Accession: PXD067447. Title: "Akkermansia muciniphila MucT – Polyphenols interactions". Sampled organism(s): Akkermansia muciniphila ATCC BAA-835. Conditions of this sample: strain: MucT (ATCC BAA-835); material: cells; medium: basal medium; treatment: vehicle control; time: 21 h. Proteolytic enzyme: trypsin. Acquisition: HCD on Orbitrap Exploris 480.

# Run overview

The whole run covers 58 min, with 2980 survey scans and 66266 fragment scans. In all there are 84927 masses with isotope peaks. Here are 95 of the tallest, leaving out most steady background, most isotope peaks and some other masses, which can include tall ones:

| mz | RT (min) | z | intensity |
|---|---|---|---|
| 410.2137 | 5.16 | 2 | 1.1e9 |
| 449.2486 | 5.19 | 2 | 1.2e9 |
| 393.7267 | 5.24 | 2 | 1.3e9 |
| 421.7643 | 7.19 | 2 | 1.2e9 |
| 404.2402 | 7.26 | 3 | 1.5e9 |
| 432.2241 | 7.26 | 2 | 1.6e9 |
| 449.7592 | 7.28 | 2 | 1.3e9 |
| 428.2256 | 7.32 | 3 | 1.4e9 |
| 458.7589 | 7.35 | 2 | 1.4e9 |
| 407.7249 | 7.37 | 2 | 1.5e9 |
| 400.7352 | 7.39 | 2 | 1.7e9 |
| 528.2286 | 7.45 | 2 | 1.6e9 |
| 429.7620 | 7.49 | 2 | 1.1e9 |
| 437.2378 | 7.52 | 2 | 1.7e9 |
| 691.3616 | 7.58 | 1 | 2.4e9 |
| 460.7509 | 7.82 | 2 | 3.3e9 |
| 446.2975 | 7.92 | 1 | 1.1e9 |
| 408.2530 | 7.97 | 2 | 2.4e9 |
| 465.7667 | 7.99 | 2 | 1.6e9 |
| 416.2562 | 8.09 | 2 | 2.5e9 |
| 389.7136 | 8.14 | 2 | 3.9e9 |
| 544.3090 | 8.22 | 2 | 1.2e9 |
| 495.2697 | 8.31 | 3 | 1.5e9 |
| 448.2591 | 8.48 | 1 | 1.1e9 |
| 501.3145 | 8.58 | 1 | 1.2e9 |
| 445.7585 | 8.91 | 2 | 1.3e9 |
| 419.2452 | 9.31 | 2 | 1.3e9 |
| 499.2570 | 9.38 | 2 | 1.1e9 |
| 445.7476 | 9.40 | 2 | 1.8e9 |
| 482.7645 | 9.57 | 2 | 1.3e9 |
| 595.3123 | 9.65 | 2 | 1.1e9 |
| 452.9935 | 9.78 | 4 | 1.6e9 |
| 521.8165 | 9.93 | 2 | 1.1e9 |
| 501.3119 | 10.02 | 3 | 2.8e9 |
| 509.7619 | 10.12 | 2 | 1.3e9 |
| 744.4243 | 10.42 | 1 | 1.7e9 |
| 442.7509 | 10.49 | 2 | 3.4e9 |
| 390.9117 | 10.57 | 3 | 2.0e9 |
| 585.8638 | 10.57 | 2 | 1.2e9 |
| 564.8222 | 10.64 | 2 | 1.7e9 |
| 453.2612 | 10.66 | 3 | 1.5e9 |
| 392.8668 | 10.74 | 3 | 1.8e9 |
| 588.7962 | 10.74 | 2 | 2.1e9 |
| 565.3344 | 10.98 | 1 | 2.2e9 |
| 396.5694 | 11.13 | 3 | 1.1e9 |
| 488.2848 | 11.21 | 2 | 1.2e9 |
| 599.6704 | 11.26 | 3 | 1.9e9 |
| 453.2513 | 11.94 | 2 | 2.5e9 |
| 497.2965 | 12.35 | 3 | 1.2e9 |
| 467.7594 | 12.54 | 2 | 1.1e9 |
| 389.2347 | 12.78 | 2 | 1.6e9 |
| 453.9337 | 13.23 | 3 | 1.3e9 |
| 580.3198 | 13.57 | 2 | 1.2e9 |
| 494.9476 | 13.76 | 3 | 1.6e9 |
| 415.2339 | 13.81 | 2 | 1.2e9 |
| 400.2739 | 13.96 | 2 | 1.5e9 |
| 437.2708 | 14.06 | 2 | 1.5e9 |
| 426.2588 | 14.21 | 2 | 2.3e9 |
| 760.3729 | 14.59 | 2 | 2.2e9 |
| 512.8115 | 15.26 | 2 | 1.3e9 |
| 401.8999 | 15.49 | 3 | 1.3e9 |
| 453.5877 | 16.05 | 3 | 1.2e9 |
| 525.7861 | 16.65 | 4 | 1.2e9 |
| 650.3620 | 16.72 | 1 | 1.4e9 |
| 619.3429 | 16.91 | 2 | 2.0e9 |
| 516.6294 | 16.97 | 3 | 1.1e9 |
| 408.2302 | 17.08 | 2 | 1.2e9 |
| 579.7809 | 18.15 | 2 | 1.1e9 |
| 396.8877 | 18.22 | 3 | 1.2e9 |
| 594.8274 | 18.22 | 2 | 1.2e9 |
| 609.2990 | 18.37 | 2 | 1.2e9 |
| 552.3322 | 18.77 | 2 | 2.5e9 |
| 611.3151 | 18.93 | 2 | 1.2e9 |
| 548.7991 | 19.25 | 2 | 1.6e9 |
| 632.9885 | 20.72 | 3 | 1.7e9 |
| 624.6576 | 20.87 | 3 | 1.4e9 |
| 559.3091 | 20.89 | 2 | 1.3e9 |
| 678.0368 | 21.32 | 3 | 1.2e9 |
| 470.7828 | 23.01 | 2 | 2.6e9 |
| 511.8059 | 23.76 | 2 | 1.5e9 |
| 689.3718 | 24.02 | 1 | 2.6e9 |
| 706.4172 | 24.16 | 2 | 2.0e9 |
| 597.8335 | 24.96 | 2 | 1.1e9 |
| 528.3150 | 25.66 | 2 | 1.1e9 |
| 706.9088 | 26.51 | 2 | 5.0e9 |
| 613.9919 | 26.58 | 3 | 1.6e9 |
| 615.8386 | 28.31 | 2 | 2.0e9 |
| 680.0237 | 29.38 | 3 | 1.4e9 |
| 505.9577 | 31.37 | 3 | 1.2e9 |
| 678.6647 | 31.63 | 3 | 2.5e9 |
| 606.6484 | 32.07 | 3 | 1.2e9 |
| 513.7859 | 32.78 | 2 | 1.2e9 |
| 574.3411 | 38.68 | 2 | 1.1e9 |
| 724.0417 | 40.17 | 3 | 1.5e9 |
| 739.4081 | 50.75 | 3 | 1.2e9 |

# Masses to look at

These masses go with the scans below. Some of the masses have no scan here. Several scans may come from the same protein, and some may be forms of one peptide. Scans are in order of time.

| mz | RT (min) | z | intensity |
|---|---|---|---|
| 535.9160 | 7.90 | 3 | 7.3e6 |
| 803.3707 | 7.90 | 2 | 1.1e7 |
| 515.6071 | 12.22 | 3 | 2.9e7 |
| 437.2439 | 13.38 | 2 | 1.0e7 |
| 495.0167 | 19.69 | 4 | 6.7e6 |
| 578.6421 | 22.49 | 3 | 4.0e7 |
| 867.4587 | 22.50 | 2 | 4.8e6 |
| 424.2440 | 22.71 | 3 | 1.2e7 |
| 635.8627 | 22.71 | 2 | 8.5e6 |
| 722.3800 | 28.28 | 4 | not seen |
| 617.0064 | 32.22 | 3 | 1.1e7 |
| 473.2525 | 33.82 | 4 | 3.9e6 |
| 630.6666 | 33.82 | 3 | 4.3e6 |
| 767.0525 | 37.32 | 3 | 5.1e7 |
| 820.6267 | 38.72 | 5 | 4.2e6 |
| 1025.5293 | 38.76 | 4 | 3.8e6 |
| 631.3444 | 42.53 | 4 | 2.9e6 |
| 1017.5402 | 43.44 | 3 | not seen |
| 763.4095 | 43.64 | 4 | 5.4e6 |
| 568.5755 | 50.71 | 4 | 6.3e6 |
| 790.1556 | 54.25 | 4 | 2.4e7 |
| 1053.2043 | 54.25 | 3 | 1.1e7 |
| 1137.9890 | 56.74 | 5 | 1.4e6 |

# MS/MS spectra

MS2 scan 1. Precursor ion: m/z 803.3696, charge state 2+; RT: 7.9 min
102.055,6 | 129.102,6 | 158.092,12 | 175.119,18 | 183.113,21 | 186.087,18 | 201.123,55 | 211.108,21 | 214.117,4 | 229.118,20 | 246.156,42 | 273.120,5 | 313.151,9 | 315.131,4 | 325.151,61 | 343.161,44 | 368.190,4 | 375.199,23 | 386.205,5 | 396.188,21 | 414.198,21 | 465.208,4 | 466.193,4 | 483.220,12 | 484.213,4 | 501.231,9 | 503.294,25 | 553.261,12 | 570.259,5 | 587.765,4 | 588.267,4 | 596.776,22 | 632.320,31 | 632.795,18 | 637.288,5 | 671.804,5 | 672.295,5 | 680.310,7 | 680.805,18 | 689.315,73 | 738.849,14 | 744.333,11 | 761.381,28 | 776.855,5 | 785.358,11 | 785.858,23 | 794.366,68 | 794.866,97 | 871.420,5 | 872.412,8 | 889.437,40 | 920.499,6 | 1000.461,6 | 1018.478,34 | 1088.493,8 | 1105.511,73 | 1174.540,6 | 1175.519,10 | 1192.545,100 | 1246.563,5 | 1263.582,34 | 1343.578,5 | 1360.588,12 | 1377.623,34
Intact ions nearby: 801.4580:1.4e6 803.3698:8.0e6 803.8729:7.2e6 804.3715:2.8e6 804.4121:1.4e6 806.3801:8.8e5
Leading candidate: EVNASSEQEEKEAR 99%
Source protein: Ankyrin (Amuc_1063, B2UR04)
Marked peaks:
| m/z | ion |
|---|---|
| 102.055 | a1 |
| 158.092 | y1-17 |
| 175.119 | y1 |
| 186.087 | internal NA |
| 201.123 | a2 |
| 211.108 | b2-18 |
| 214.117 | internal VN |
| 229.118 | b2 |
| 246.156 | y2 |
| 273.120 | internal NAS |
| 325.151 | b3-18 |
| 343.161 | b3 |
| 375.199 | y3 |
| 386.205 | a4 |
| 396.188 | b4-18 |
| 414.198 | b4 |
| 483.220 | b5-18 |
| 501.231 | b5 |
| 503.294 | y4 |
| 553.261 | y9^2 |
| 587.765 | y10-18^2 |
| 588.267 | b6 |
| 596.776 | y10^2 |
| 680.310 | y12-18^2 |
| 689.315 | y12^2 |
| 738.849 | y13^2 |
| 761.381 | y6 |
| 794.366 | p-18^2 |
| 794.866 | p-18^2 M+1 |
| 871.420 | y7-18 |
| 872.412 | y7-17 |
| 889.437 | y7 |
| 1000.461 | y8-18 |
| 1018.478 | y8 |
| 1088.493 | y9-17 |
| 1105.511 | y9 |
| 1174.540 | y10-18 |
| 1175.519 | y10-17 |
| 1192.545 | y10 |
| 1246.563 | y11-17 |
| 1263.582 | y11 |
| 1360.588 | b12 |
| 1377.623 | y12 |

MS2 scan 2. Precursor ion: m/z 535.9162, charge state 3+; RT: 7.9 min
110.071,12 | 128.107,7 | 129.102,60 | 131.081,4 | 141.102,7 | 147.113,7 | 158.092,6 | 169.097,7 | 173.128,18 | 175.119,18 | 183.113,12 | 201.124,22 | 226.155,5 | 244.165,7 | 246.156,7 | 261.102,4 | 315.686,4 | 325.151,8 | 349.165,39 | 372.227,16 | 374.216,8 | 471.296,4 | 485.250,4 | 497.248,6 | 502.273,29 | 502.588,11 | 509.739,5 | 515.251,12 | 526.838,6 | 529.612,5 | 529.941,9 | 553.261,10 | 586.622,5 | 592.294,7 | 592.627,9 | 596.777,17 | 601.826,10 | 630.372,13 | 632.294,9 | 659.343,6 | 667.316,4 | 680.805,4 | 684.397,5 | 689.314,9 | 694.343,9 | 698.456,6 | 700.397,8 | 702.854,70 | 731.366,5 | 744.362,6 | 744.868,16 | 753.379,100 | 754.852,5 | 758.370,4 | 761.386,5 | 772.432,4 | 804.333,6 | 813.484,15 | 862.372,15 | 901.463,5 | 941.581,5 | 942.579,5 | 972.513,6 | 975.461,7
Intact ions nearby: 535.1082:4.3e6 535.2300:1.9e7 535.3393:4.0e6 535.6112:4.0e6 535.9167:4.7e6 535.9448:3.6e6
Same neutral mass as scan 1, in a different charge state and at about the same time. The peaks in common include that scan's y1, y2, y6, y9^2, y10^2 and y12^2.
Leading candidate: EVNASSEQEEKEAR 99%
Source protein: Ankyrin (Amuc_1063, B2UR04)
Marked peaks:
| m/z | ion |
|---|---|
| 158.092 | y1-17 |
| 175.119 | y1 |
| 201.124 | a2 |
| 246.156 | y2 |
| 325.151 | b3-18 |
| 509.739 | y8^2 |
| 553.261 | y9^2 |
| 596.777 | y10^2 |
| 632.294 | y11^2 |
| 680.805 | b12^2 |
| 689.314 | y12^2 |
| 744.362 | y6-17 |
| 761.386 | y6 |
Probably mixed in: KKLSGIAPQK [z=2] - y1 147.113, y3 372.227, b7 698.456, y7 700.397, y8 813.484, y9 941.581

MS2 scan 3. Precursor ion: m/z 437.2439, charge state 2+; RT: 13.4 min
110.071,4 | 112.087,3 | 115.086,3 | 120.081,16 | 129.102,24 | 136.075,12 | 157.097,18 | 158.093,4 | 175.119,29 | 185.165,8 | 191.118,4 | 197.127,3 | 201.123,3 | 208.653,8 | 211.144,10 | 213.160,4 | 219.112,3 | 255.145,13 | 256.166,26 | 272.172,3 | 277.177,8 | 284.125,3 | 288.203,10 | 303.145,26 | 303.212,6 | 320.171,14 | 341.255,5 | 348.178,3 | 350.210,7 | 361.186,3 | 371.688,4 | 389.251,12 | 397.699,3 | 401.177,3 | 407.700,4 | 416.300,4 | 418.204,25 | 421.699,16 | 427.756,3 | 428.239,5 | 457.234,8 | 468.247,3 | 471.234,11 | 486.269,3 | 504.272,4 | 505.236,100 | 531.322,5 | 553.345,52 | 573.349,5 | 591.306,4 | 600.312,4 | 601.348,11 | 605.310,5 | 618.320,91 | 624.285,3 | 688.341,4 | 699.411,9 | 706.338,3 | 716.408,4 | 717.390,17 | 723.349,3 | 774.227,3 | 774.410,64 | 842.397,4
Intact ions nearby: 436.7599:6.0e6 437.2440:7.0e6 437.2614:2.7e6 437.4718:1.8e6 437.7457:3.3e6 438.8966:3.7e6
Leading candidate: VGVLSGGER 99%
Source protein: ABC transporter related (Amuc_1027, B2UQW8)
Marked peaks:
| m/z | ion |
|---|---|
| 112.087 | Imm-R-17 |
| 129.102 | a2 |
| 157.097 | b2 |
| 158.093 | y1-17 |
| 175.119 | y1 |
| 185.165 | internal VL-28 |
| 201.123 | internal LS |
| 213.160 | internal VL |
| 256.166 | b3 |
| 361.186 | y3 |
| 401.177 | y4-17 |
| 418.204 | y4 |
| 428.239 | p-18^2 |
| 505.236 | y5 |
| 600.312 | y6-18 |
| 618.320 | y6 |
| 717.390 | y7 |
| 774.410 | y8 |

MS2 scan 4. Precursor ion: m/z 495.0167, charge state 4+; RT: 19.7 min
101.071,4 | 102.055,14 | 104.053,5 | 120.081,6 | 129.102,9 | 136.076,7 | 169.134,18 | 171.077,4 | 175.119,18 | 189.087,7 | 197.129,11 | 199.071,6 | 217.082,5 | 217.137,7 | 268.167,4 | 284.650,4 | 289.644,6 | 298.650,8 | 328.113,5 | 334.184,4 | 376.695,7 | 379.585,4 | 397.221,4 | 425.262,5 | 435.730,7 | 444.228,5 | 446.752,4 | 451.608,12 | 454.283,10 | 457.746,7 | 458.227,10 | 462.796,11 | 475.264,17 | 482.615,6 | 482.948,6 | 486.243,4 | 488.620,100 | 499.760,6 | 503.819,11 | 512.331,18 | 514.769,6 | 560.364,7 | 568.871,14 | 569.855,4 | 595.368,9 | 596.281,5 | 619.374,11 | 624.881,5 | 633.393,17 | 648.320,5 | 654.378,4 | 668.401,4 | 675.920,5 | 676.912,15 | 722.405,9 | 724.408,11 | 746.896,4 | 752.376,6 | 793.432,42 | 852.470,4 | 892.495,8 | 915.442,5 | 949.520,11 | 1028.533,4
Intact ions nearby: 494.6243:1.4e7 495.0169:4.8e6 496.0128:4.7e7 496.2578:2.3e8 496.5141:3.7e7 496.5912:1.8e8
Leading candidate: SRHSQVGYLPQEGIHIR 99%
Source protein: ABC transporter related (Amuc_1027, B2UQW8)
Marked peaks:
| m/z | ion |
|---|---|
| 101.071 | Imm-Q |
| 102.055 | Imm-E |
| 136.076 | Imm-Y |
| 175.119 | y1 |
| 289.644 | b5-18^2 |
| 298.650 | b5^2 |
| 376.695 | b7^2 |
| 425.262 | y3 |
| 458.227 | b8^2 |
| 475.264 | y8^2 |
| 514.769 | b9^2 |
| 595.368 | y5 |
| 596.281 | b5 |
| 724.408 | y6 |
| 746.896 | y13-17^2 |
| 752.376 | b7 |
| 852.470 | y7 |
| 915.442 | b8 |
| 949.520 | y8 |
| 1028.533 | b9 |

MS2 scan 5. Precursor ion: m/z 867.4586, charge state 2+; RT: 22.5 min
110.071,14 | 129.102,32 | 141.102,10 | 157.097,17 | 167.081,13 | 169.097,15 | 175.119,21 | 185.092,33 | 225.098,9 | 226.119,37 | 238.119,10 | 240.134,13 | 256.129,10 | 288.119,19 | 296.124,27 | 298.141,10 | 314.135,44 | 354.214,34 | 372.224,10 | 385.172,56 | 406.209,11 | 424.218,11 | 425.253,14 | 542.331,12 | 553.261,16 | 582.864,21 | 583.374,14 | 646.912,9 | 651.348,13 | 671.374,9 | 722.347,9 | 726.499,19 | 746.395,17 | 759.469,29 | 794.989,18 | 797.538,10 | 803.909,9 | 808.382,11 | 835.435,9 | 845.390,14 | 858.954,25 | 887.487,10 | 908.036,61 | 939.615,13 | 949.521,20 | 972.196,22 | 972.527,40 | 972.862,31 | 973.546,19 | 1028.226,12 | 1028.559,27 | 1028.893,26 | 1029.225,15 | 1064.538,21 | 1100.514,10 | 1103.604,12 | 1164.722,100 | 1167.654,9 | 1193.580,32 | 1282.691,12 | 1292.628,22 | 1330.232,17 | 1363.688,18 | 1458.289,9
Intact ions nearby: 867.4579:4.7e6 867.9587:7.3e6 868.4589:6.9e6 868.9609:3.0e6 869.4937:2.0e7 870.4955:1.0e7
Leading candidate: HSQVGYLPQEGIHIR 90%
Source protein: ABC transporter related (Amuc_1027, B2UQW8)
Marked peaks:
| m/z | ion |
|---|---|
| 110.071 | Imm-H |
| 175.119 | y1 |
| 225.098 | b2 |
| 746.395 | y13-18^2 |
| 835.435 | y7-17 |
| 858.954 | p-17^2 |
| 949.521 | y8 |
| 1282.691 | y11 |
| 1292.628 | b12-17 |

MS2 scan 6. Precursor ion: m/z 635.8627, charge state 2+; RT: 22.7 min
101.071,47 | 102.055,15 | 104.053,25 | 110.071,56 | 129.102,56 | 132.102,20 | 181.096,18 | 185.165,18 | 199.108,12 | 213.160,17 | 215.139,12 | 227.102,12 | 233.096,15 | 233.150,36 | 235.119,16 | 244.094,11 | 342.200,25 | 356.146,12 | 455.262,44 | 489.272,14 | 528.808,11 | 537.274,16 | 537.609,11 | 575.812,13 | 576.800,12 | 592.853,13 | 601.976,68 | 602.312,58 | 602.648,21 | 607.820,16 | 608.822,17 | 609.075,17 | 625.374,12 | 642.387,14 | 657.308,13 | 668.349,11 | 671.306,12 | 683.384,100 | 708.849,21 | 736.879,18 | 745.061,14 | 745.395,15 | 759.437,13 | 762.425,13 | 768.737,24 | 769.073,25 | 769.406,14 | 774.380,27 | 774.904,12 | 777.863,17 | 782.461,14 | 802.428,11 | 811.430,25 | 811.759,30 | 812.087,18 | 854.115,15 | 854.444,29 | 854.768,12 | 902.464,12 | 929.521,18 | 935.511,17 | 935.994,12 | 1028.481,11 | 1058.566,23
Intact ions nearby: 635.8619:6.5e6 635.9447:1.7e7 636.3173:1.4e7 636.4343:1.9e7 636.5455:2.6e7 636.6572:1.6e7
Leading candidate: VLEFVPGEKPR 90%
Source protein: ABC transporter related (Amuc_1027, B2UQW8)
Marked peaks:
| m/z | ion |
|---|---|
| 102.055 | Imm-E |
| 185.165 | a2 |
| 213.160 | b2 |
| 342.200 | b3 |
| 489.272 | b4 |
| 683.384 | y6 |
| 782.461 | y7 |
| 929.521 | y8 |
| 1058.566 | y9 |

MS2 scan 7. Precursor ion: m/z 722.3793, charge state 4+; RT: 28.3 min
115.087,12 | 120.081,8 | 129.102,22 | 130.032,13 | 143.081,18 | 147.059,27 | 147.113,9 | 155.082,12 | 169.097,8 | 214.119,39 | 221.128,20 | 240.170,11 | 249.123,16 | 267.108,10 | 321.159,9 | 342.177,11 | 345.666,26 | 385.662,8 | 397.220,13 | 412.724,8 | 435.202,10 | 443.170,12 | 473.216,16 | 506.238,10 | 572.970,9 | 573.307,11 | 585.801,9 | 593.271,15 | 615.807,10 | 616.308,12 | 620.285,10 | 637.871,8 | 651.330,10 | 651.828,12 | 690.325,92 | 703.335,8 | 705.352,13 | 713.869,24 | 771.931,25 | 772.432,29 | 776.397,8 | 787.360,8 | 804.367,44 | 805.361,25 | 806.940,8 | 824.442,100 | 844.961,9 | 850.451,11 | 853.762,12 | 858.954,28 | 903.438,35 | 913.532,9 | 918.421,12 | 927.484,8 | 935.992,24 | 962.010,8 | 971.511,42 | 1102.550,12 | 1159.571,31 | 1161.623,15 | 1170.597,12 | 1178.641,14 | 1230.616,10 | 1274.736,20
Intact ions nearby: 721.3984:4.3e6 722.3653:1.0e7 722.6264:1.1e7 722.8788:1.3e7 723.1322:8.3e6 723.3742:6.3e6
Leading candidate: no confident match
Several fragments fit a peptide of similar m/z: AAAAGMFPGGYFKR [z=2] - b2 143.081, b3 214.119, b5 342.177, b6 473.216, b7 620.285, y7 824.442, y8 971.511, y9 1102.550, y10 1159.571, y11 1230.616

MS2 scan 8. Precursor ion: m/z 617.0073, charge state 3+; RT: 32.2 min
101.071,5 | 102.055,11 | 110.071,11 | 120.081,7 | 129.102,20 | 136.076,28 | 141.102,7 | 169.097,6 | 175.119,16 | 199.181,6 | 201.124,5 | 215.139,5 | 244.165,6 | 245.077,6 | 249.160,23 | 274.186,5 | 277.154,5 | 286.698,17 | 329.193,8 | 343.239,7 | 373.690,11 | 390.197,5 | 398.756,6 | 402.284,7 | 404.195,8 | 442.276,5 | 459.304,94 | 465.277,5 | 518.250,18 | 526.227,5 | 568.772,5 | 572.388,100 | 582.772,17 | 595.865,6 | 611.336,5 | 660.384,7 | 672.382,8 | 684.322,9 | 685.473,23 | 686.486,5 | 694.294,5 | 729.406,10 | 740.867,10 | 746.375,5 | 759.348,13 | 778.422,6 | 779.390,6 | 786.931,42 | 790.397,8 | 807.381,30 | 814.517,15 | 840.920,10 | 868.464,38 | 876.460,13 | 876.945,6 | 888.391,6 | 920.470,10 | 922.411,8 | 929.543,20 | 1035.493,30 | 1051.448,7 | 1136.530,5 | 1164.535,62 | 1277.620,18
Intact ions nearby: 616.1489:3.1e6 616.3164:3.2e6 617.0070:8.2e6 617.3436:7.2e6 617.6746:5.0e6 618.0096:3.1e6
Leading candidate: ILLLFDVDFEINKNR 40%
Source protein: DUF4062 domain-containing protein (AMLFYP55_01798, A0A6N2RUG7), if the peptide is right
Marked peaks:
| m/z | ion |
|---|---|
| 102.055 | Imm-E |
| 120.081 | Imm-F |
| 175.119 | y1 |
| 199.181 | a2 |
| 611.336 | p-17^3 |
| 746.375 | y12-18^2 |
| 814.517 | b7 |
| 868.464 | y14^2 |
| 929.543 | b8 |

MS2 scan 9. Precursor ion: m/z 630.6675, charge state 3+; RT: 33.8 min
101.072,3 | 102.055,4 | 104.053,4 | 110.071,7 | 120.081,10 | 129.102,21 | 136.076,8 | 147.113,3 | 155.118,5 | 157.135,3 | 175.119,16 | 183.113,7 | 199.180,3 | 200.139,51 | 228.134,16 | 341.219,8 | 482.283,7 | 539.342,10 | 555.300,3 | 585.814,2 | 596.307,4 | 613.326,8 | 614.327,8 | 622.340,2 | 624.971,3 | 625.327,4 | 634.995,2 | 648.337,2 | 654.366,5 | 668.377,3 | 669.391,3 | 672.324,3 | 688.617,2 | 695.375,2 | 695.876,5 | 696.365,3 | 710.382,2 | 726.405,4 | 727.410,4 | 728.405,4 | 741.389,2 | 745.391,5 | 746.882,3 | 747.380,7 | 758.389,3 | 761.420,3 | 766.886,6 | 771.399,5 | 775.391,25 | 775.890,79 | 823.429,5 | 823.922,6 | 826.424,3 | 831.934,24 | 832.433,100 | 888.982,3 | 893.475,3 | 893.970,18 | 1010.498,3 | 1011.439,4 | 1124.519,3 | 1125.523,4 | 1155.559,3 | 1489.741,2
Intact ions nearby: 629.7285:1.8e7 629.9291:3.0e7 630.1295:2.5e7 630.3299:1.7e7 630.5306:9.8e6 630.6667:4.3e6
Leading candidate: NLLGCFLFRGDDVHKR 99%
Source protein: ABC transporter related (Amuc_1027, B2UQW8)
Marked peaks:
| m/z | ion |
|---|---|
| 110.071 | Imm-H |
| 120.081 | Imm-F |
| 175.119 | y1 |
| 200.139 | a2 |
| 228.134 | b2 |
| 341.219 | b3 |
| 539.342 | y4 |
| 613.326 | y10-17^2 |
| 654.366 | y5 |
| 695.375 | y11^2 |
| 746.882 | y12^2 |
| 766.886 | y13-17^2 |
| 775.391 | y13^2 |
| 823.429 | y14-17^2 |
| 826.424 | y7 |
| 831.934 | y14^2 |

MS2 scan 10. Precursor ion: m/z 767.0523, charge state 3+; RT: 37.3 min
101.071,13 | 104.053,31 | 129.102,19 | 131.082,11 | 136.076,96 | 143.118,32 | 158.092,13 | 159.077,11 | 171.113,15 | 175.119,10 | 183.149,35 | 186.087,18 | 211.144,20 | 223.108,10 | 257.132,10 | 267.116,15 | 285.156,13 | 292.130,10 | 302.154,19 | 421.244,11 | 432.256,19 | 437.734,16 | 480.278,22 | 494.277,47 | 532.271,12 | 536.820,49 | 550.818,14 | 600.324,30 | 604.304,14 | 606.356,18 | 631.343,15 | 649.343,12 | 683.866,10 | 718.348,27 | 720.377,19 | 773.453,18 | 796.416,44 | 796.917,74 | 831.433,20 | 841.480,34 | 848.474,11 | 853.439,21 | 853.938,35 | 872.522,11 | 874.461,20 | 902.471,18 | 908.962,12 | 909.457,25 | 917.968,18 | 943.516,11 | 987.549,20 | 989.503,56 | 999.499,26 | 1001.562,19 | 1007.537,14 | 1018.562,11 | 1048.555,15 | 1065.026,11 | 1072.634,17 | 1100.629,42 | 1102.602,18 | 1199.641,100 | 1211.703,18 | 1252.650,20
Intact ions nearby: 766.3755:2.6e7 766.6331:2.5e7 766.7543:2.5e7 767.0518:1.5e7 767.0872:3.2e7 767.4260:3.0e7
Leading candidate: GIMYQNPELGFAEKAAGFAQR selected as M+1 65%; alternatively GIMYQN[Deamidated]PELGFAEKAAGFAQR 20%; alternatively GIMYQ[Deamidated]NPELGFAEKAAGFAQR 10%
Source protein: Orotidine-5'-phosphate decarboxylase (Amuc_1223, B2URG3)
Marked peaks for the leading candidate:
| m/z | ion |
|---|---|
| 101.071 | Imm-Q |
| 104.053 | Imm-M |
| 136.076 | Imm-Y |
| 143.118 | a2 |
| 158.092 | y1-17 |
| 171.113 | b2 |
| 175.119 | y1 |
| 302.154 | b3 |
| 649.343 | y6 |
| 720.377 | y7 |
| 796.416 | y15^2 |
| 796.917 | y15^2 M+1 |
| 848.474 | y8 |
| 853.439 | y16^2 |
| 853.938 | y16^2 M+1 |
| 908.962 | y17-17^2 |
| 909.457 | y17-17^2 M+1 |
| 1048.555 | y10 |
| 1252.650 | y12 |

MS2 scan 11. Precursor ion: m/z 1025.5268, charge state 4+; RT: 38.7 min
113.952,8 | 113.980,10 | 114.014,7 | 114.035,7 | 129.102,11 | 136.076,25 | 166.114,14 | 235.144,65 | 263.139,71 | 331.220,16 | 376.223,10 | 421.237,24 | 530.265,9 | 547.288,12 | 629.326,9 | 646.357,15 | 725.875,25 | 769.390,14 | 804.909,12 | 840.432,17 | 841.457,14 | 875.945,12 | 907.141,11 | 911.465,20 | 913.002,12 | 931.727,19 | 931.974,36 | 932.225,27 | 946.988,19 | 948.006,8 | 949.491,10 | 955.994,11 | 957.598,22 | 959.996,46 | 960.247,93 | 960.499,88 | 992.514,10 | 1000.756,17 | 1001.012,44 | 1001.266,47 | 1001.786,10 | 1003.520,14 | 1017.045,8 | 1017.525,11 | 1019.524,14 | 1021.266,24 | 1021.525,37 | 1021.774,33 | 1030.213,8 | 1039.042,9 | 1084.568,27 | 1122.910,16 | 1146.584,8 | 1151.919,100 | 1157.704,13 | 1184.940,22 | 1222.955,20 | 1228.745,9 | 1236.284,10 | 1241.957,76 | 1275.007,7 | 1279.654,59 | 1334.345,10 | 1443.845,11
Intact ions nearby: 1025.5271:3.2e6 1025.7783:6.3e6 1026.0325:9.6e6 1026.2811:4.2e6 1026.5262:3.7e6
Leading candidate: VYLGNVSDYLEKVEREQALAAAAASPPSGAAEPGAGLDRR 99%
Source protein: ABC transporter related (Amuc_1027, B2UQW8)
Marked peaks:
| m/z | ion |
|---|---|
| 136.076 | Imm-Y |
| 166.114 | y2^2 |
| 235.144 | a2 |
| 263.139 | b2 |
| 331.220 | y2 |
| 376.223 | b3 |
| 421.237 | y8^2 |
| 530.265 | b5-17 |
| 547.288 | b5 |
| 629.326 | b6-17 |
| 646.357 | b6 |
| 725.875 | y15^2 |
| 769.390 | y16^2 |
| 804.909 | y17^2 |
| 840.432 | y18^2 |
| 841.457 | y8 |
| 875.945 | y19^2 |
| 911.465 | y20^2 |
| 931.727 | y37^4 |
| 931.974 | y37^4 M+1 |
| 932.225 | y37^4 M+2 |
| 946.988 | y21^2 |
| 959.996 | y38^4 |
| 960.247 | y38^4 M+1 |
| 960.499 | y38^4 M+2 |
| 992.514 | y30^3 |
| 1000.756 | y39^4 |
| 1001.012 | y39^4 M+1 |
| 1001.266 | y39^4 M+2 |
| 1003.520 | y22^2 |
| 1021.266 | p-17^4 |
| 1021.525 | p-17^4 M+1 |
| 1021.774 | p-17^4 M+2 |
| 1030.213 | y31^3 |
| 1039.042 | y23^2 |
| 1084.568 | y32^3 |
| 1122.910 | y33^3 |
| 1151.919 | y34^3 |
| 1184.940 | y35^3 |
| 1222.955 | y36^3 |
| 1241.957 | y37^3 |
| 1279.654 | y38^3 |

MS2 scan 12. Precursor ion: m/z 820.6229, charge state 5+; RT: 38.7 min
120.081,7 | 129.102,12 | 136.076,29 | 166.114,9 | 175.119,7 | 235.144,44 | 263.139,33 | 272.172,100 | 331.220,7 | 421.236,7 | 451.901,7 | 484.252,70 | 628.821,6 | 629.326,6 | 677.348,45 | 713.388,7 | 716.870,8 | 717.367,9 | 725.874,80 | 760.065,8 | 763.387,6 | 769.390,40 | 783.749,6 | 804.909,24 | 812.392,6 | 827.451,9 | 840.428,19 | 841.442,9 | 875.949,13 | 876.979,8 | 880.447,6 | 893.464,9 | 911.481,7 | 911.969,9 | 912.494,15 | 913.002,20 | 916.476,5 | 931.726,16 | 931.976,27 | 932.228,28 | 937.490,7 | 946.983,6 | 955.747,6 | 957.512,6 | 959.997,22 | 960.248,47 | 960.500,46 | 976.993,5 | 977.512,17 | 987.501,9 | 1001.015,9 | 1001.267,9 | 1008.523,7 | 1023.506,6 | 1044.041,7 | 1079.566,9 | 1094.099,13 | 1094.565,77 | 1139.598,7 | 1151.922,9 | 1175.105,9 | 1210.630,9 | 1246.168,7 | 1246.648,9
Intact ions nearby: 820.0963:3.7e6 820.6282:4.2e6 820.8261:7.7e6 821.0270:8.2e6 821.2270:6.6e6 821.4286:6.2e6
The same neutral mass as scan 11, at another charge and at about the same time. The peaks in common include scan 11's y8^2, y15^2, y16^2, y17^2, y18^2, y19^2, y21^2 and y34^3.
Leading candidate: VYLGNVSDYLEKVEREQALAAAAASPPSGAAEPGAGLDRR 90%
Source protein: ABC transporter related (Amuc_1027, B2UQW8)
Marked peaks:
| m/z | ion |
|---|---|
| 136.076 | Imm-Y |
| 166.114 | y2^2 |
| 175.119 | y1 |
| 235.144 | a2 |
| 263.139 | b2 |
| 331.220 | y2 |
| 421.236 | y8^2 |
| 451.901 | y14^3 |
| 484.252 | y15^3 |
| 628.821 | y13^2 |
| 629.326 | b6-17 |
| 677.348 | y14^2 |
| 716.870 | y15-18^2 |
| 717.367 | y15-17^2 |
| 725.874 | y15^2 |
| 760.065 | b20^3 |
| 769.390 | y16^2 |
| 783.749 | b21^3 |
| 804.909 | y17^2 |
| 840.428 | y18^2 |
| 875.949 | y19^2 |
| 946.983 | y21^2 |
| 977.512 | b28^3 |
| 1094.565 | y11-18 |
| 1139.598 | b20^2 |
| 1151.922 | y34^3 |
| 1175.105 | b21^2 |
| 1210.630 | b22^2 |

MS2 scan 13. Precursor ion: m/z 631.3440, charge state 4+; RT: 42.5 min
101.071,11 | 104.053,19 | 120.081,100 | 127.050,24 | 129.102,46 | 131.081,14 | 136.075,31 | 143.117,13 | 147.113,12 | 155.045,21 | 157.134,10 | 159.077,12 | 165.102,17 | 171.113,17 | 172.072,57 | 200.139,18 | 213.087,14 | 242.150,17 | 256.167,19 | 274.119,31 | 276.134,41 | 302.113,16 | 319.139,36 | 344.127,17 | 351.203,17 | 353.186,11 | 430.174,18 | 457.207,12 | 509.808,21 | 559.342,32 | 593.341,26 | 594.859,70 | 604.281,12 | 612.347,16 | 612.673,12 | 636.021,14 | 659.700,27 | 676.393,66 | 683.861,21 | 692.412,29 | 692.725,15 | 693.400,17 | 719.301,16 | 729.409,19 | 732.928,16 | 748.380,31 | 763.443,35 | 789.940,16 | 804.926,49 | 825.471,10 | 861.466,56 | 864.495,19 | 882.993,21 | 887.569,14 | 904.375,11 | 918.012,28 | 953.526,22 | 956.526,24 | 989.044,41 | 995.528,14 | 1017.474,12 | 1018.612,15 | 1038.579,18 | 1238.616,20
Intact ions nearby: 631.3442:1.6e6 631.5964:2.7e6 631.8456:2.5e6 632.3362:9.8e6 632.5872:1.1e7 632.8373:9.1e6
Leading candidate: GNFQVAALLLEKGADMTAVNKFGK 99%
Source protein: Ankyrin (Amuc_1063, B2UR04)
Marked peaks:
| m/z | ion |
|---|---|
| 101.071 | Imm-Q |
| 104.053 | Imm-M |
| 120.081 | Imm-F |
| 129.102 | y1-18 |
| 143.117 | internal VA-28 |
| 147.113 | y1 |
| 155.045 | b2-17 |
| 171.113 | internal VA |
| 172.072 | b2 |
| 242.150 | internal VAA |
| 256.167 | internal AAL |
| 276.134 | internal FQ |
| 302.113 | b3-17 |
| 319.139 | b3 |
| 351.203 | y3 |
| 430.174 | b4-17 |
| 593.341 | y5 |
| 612.347 | y17^3 |
| 636.021 | y18^3 |
| 659.700 | y19^3 |
| 683.861 | y13^2 |
| 692.412 | y6 |
| 692.725 | y20^3 |
| 748.380 | y14^2 |
| 763.443 | y7 |
| 804.926 | y15^2 |
| 861.466 | y16^2 |
| 864.495 | y8 |
| 918.012 | y17^2 |
| 953.526 | y18^2 |
| 989.044 | y19^2 |
| 995.528 | y9 |
| 1038.579 | y20^2 |
| 1238.616 | y12 |

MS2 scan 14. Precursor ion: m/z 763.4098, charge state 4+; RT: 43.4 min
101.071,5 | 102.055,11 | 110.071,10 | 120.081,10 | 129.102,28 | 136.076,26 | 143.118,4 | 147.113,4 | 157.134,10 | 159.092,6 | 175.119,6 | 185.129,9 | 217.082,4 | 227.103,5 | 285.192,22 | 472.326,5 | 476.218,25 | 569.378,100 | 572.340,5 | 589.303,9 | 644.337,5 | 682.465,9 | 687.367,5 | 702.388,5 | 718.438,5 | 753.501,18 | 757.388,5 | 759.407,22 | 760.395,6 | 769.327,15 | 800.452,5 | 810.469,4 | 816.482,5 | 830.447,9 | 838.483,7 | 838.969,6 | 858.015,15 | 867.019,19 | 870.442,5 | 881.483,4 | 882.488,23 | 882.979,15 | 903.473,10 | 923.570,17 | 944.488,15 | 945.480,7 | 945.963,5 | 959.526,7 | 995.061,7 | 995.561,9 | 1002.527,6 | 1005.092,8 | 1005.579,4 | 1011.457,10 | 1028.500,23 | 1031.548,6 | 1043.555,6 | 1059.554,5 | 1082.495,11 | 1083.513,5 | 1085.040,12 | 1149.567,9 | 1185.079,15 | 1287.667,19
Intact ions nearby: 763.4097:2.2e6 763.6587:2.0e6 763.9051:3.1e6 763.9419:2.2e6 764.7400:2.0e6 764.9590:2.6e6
Leading candidate: IKETGSALCVGLDPRPGMDDLEAIPALLR 90%
Source protein: Orotidine-5'-phosphate decarboxylase (Amuc_1223, B2URG3)
Marked peaks:
| m/z | ion |
|---|---|
| 102.055 | Imm-E |
| 157.134 | internal AL-28 |
| 175.119 | y1 |
| 185.129 | internal AL |
| 285.192 | y5^2 |
| 472.326 | y4 |
| 569.378 | y5 |
| 644.337 | b13^2 |
| 682.465 | y6 |
| 687.367 | b7 |
| 753.501 | y7 |
| 800.452 | b8 |
| 882.488 | y16^2 |
| 903.473 | b9 |
| 1002.527 | b10 |
| 1028.500 | b20^2 |
| 1059.554 | b11 |
| 1085.040 | b21^2 |
| 1149.567 | b22^2 |
| 1185.079 | b23^2 |
| 1287.667 | b13 |
Probably mixed in: TGIEAGRPVSKLILPVTLYVNAGILPECK [z=4] - y1 147.113, y4 476.218, y5 589.303, y6 702.388, y7 759.407, y8 830.447, b9 881.483, y9 944.488, y10 1043.555

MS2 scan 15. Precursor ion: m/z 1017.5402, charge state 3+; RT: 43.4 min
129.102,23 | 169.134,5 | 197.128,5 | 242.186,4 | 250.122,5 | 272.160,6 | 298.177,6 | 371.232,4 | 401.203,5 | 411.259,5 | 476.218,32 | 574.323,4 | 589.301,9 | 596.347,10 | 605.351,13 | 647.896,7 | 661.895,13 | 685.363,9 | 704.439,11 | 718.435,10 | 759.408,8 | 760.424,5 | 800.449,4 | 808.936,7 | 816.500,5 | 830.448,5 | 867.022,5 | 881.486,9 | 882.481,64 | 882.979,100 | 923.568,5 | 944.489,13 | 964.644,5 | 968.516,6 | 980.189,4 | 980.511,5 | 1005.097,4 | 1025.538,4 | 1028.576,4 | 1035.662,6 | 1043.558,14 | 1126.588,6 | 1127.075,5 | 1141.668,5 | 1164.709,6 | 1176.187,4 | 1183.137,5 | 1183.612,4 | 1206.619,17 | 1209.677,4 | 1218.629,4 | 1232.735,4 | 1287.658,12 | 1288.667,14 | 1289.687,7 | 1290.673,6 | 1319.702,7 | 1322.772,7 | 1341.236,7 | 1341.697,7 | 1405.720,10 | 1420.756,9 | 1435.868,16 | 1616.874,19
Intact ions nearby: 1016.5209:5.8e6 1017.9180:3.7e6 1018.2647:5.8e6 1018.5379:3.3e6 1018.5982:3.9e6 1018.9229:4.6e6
The same neutral mass as scan 14, at another charge and at about the same time. Recurring here: that scan's b8, b13 and y16^2.
Leading candidate: IKETGSALCVGLDPRPGMDDLEAIPALLR 60%
Source protein: Orotidine-5'-phosphate decarboxylase (Amuc_1223, B2URG3), if the peptide is right
Marked peaks:
| m/z | ion |
|---|---|
| 242.186 | b2 |
| 371.232 | b3 |
| 800.449 | b8 |
| 882.481 | y16^2 |
| 882.979 | y16^2 M+1 |
| 1287.658 | b13 |
| 1288.667 | b13 M+1 |

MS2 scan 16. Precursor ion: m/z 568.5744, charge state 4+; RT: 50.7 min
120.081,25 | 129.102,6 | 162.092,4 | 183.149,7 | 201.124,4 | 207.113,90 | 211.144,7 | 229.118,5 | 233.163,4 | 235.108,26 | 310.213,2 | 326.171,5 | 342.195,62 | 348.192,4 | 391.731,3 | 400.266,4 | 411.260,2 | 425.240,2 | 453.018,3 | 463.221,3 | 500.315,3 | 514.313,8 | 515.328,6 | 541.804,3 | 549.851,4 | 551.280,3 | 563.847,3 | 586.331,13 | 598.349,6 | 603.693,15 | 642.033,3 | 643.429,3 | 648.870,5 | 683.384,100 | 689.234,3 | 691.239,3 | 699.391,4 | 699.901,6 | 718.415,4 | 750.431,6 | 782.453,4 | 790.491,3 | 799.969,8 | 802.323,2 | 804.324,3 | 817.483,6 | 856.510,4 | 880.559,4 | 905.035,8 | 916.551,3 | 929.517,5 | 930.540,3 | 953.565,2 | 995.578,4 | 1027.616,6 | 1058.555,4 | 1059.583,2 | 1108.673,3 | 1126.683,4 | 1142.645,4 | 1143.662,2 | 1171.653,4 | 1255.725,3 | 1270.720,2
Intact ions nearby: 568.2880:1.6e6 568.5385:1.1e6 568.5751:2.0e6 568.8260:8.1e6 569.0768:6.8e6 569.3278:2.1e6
Relative to scan 6, the neutral mass is about 1000.56 Da heavier. Recurring here: that scan's y6, y7, y8 and y9.
Leading candidate: SFLDPIVTKVLEFVPGEKPR 99%
Source protein: ABC transporter related (Amuc_1027, B2UQW8)
Marked peaks:
| m/z | ion |
|---|---|
| 120.081 | Imm-F |
| 183.149 | internal PI-28 |
| 201.124 | internal VT |
| 207.113 | a2 |
| 211.144 | internal PI |
| 229.118 | internal LD |
| 235.108 | b2 |
| 310.213 | internal PIV |
| 326.171 | internal LDP |
| 342.195 | y6^2 |
| 348.192 | b3 |
| 391.731 | y7^2 |
| 400.266 | y3 |
| 411.260 | internal PIVT |
| 425.240 | internal DPIV |
| 463.221 | b4 |
| 586.331 | y5 |
| 598.349 | b11-18^2 |
| 603.693 | y16^3 |
| 642.033 | y17^3 |
| 683.384 | y6 |
| 699.901 | y12^2 |
| 750.431 | y13^2 |
| 782.453 | y7 |
| 799.969 | y14^2 |
| 856.510 | y15^2 |
| 905.035 | y16^2 |
| 929.517 | y8 |
| 1058.555 | y9 |
| 1171.653 | y10 |
| 1270.720 | y11 |

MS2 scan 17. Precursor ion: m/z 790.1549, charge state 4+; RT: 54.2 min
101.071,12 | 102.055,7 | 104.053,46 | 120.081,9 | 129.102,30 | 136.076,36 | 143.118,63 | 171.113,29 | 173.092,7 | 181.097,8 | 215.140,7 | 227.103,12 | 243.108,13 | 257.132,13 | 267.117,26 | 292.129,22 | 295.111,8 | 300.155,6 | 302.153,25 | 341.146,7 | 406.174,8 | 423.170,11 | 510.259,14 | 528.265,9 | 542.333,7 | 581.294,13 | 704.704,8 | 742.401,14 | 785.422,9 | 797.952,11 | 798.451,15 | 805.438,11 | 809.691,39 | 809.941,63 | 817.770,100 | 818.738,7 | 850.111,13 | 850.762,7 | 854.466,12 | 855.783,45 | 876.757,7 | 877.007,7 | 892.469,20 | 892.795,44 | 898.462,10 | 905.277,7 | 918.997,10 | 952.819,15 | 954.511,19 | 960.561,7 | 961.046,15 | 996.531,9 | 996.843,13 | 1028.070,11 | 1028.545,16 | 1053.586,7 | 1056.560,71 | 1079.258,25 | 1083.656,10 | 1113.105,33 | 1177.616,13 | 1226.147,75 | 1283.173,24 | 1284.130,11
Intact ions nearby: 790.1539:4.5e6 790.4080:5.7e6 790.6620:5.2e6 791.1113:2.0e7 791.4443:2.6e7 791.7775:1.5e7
Leading candidate: GIMYQNPELGFAEKAAGFAQRIREALNY 90%
Source protein: Orotidine-5'-phosphate decarboxylase (Amuc_1223, B2URG3)
Marked peaks:
| m/z | ion |
|---|---|
| 101.071 | Imm-Q |
| 102.055 | Imm-E |
| 104.053 | Imm-M |
| 120.081 | Imm-F |
| 136.076 | Imm-Y |
| 143.118 | a2 |
| 171.113 | b2 |
| 227.103 | internal PE |
| 243.108 | internal QN |
| 267.117 | internal MY-28 |
| 292.129 | internal YQ |
| 295.111 | internal MY |
| 300.155 | internal ELG |
| 302.153 | b3 |
| 341.146 | internal NPE |
| 406.174 | internal YQN |
| 423.170 | internal MYQ |
| 704.704 | y19^3 |
| 742.401 | y20^3 |
| 785.422 | y21^3 |
| 817.770 | y22^3 |
| 854.466 | y15^2 |
| 855.783 | y23^3 |
| 898.462 | y24^3 |
| 918.997 | y16^2 |
| 952.819 | y25^3 |
| 954.511 | y17^2 |
| 1056.560 | y19^2 |
| 1113.105 | y20^2 |
| 1177.616 | y21^2 |
| 1226.147 | y22^2 |
| 1283.173 | y23^2 |

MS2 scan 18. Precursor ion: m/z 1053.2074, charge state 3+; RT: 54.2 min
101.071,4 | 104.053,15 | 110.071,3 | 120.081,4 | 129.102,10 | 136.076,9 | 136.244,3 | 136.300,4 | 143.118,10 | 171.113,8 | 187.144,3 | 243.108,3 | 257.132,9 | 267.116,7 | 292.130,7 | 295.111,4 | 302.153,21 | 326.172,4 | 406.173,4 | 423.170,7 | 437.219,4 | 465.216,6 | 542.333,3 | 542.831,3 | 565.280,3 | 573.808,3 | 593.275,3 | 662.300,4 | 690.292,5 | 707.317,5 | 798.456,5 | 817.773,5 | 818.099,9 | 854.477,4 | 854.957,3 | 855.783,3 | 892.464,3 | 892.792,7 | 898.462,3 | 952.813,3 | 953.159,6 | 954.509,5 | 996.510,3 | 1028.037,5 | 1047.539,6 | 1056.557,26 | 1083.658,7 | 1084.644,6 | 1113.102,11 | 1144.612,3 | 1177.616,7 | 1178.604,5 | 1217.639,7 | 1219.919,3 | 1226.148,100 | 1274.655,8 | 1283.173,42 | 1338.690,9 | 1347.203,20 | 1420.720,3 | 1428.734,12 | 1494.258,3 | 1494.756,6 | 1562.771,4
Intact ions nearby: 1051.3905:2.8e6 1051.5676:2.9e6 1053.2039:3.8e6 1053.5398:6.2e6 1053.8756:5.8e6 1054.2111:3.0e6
The same neutral mass as scan 17, in a different charge state and at about the same time. Recurring here: that scan's b3, y15^2, y17^2, y19^2, y20^2, y21^2, y22^2 and y23^2.
Leading candidate: GIMYQNPELGFAEKAAGFAQRIREALNY 90%
Source protein: Orotidine-5'-phosphate decarboxylase (Amuc_1223, B2URG3)
Marked peaks:
| m/z | ion |
|---|---|
| 101.071 | Imm-Q |
| 104.053 | Imm-M |
| 120.081 | Imm-F |
| 136.076 | Imm-Y |
| 143.118 | a2 |
| 171.113 | b2 |
| 243.108 | internal QN |
| 267.116 | internal MY-28 |
| 292.130 | internal YQ |
| 295.111 | internal MY |
| 302.153 | b3 |
| 406.173 | internal YQN |
| 423.170 | internal MYQ |
| 465.216 | b4 |
| 565.280 | a5 |
| 593.275 | b5 |
| 690.292 | b6-17 |
| 707.317 | b6 |
| 854.477 | y15^2 |
| 954.509 | y17^2 |
| 1028.037 | y18^2 |
| 1047.539 | p-17^3 |
| 1056.557 | y19^2 |
| 1113.102 | y20^2 |
| 1144.612 | y9-18 |
| 1177.616 | y21^2 |
| 1217.639 | y22-17^2 |
| 1226.148 | y22^2 |
| 1274.655 | y23-17^2 |
| 1283.173 | y23^2 |
| 1338.690 | y24-17^2 |
| 1347.203 | y24^2 |
| 1420.720 | y12-17 |
| 1428.734 | y25^2 |
| 1494.258 | y26^2 |
| 1494.756 | y26^2 M+1 |

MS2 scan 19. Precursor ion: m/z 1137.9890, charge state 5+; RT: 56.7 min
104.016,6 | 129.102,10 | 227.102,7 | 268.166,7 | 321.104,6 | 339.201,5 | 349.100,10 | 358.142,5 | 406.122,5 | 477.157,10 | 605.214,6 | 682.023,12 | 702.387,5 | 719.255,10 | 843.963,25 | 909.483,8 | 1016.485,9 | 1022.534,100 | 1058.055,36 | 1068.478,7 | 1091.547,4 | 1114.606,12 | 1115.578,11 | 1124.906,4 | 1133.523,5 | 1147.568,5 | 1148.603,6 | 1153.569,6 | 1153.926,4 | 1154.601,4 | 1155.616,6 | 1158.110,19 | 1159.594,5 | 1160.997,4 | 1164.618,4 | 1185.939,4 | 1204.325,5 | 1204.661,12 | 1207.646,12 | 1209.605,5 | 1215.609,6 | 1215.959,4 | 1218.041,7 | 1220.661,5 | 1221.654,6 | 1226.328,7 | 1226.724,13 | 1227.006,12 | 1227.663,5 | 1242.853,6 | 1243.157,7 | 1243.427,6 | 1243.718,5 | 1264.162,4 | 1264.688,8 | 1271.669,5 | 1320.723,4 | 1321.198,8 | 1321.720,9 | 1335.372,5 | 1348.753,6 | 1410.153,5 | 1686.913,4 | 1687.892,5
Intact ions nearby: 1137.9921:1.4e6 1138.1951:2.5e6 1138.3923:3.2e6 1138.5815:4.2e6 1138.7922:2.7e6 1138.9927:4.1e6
Leading candidate: no confident match

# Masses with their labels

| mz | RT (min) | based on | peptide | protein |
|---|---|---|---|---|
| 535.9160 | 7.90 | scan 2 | EVNASSEQEEKEAR | Ankyrin (B2UR04) |
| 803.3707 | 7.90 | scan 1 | EVNASSEQEEKEAR | Ankyrin (B2UR04) |
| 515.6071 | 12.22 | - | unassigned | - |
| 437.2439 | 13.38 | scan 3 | VGVLSGGER | ABC transporter related (B2UQW8) |
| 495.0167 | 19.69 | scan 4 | SRHSQVGYLPQEGIHIR | ABC transporter related (B2UQW8) |
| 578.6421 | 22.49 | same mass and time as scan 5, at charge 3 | HSQVGYLPQEGIHIR | ABC transporter related (B2UQW8) |
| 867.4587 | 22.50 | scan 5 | HSQVGYLPQEGIHIR | ABC transporter related (B2UQW8) |
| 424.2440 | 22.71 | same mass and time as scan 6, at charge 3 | VLEFVPGEKPR | ABC transporter related (B2UQW8) |
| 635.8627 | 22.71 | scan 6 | VLEFVPGEKPR | ABC transporter related (B2UQW8) |
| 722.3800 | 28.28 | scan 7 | unassigned | - |
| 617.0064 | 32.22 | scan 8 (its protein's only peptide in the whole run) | ILLLFDVDFEINKNR (only a guess) | DUF4062 domain-containing protein (A0A6N2RUG7), if the peptide is right (rests on one peptide) |
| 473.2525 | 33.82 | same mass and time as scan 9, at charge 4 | NLLGCFLFRGDDVHKR | ABC transporter related (B2UQW8) |
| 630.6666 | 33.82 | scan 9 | NLLGCFLFRGDDVHKR | ABC transporter related (B2UQW8) |
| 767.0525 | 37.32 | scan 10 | GIMYQNPELGFAEKAAGFAQR selected as M+1 (uncertain) | Orotidine-5'-phosphate decarboxylase (B2URG3) |
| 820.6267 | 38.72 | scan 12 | VYLGNVSDYLEKVEREQALAAAAASPPSGAAEPGAGLDRR | ABC transporter related (B2UQW8) |
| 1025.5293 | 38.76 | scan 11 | VYLGNVSDYLEKVEREQALAAAAASPPSGAAEPGAGLDRR | ABC transporter related (B2UQW8) |
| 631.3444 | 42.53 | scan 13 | GNFQVAALLLEKGADMTAVNKFGK | Ankyrin (B2UR04) |
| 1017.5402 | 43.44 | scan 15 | IKETGSALCVGLDPRPGMDDLEAIPALLR (uncertain) | Orotidine-5'-phosphate decarboxylase (B2URG3), if the peptide is right |
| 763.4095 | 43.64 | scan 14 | IKETGSALCVGLDPRPGMDDLEAIPALLR | Orotidine-5'-phosphate decarboxylase (B2URG3) |
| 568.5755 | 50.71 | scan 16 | SFLDPIVTKVLEFVPGEKPR | ABC transporter related (B2UQW8) |
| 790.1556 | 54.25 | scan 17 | GIMYQNPELGFAEKAAGFAQRIREALNY | Orotidine-5'-phosphate decarboxylase (B2URG3) |
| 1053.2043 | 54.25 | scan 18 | GIMYQNPELGFAEKAAGFAQRIREALNY | Orotidine-5'-phosphate decarboxylase (B2URG3) |
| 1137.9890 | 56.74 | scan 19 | unassigned | - |

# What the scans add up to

- Scans 1, 2 and 13: 2 peptides of Ankyrin (Amuc_1063, B2UR04). These scans cover residues 54-67 and 191-214 of its 341 residues.
- Scans 3, 4, 5, 6, 9, 11, 12 and 16: 7 peptides of ABC transporter related (Amuc_1027, B2UQW8). These scans cover residues 62-78, 426-450 and 502-561 of its 664 residues.
- Scans 10, 14, 17 and 18: 3 peptides of Orotidine-5'-phosphate decarboxylase (Amuc_1223, B2URG3). These scans cover residues 16-44 and 237-264 of its 264 residues. Scan 15 may belong here too.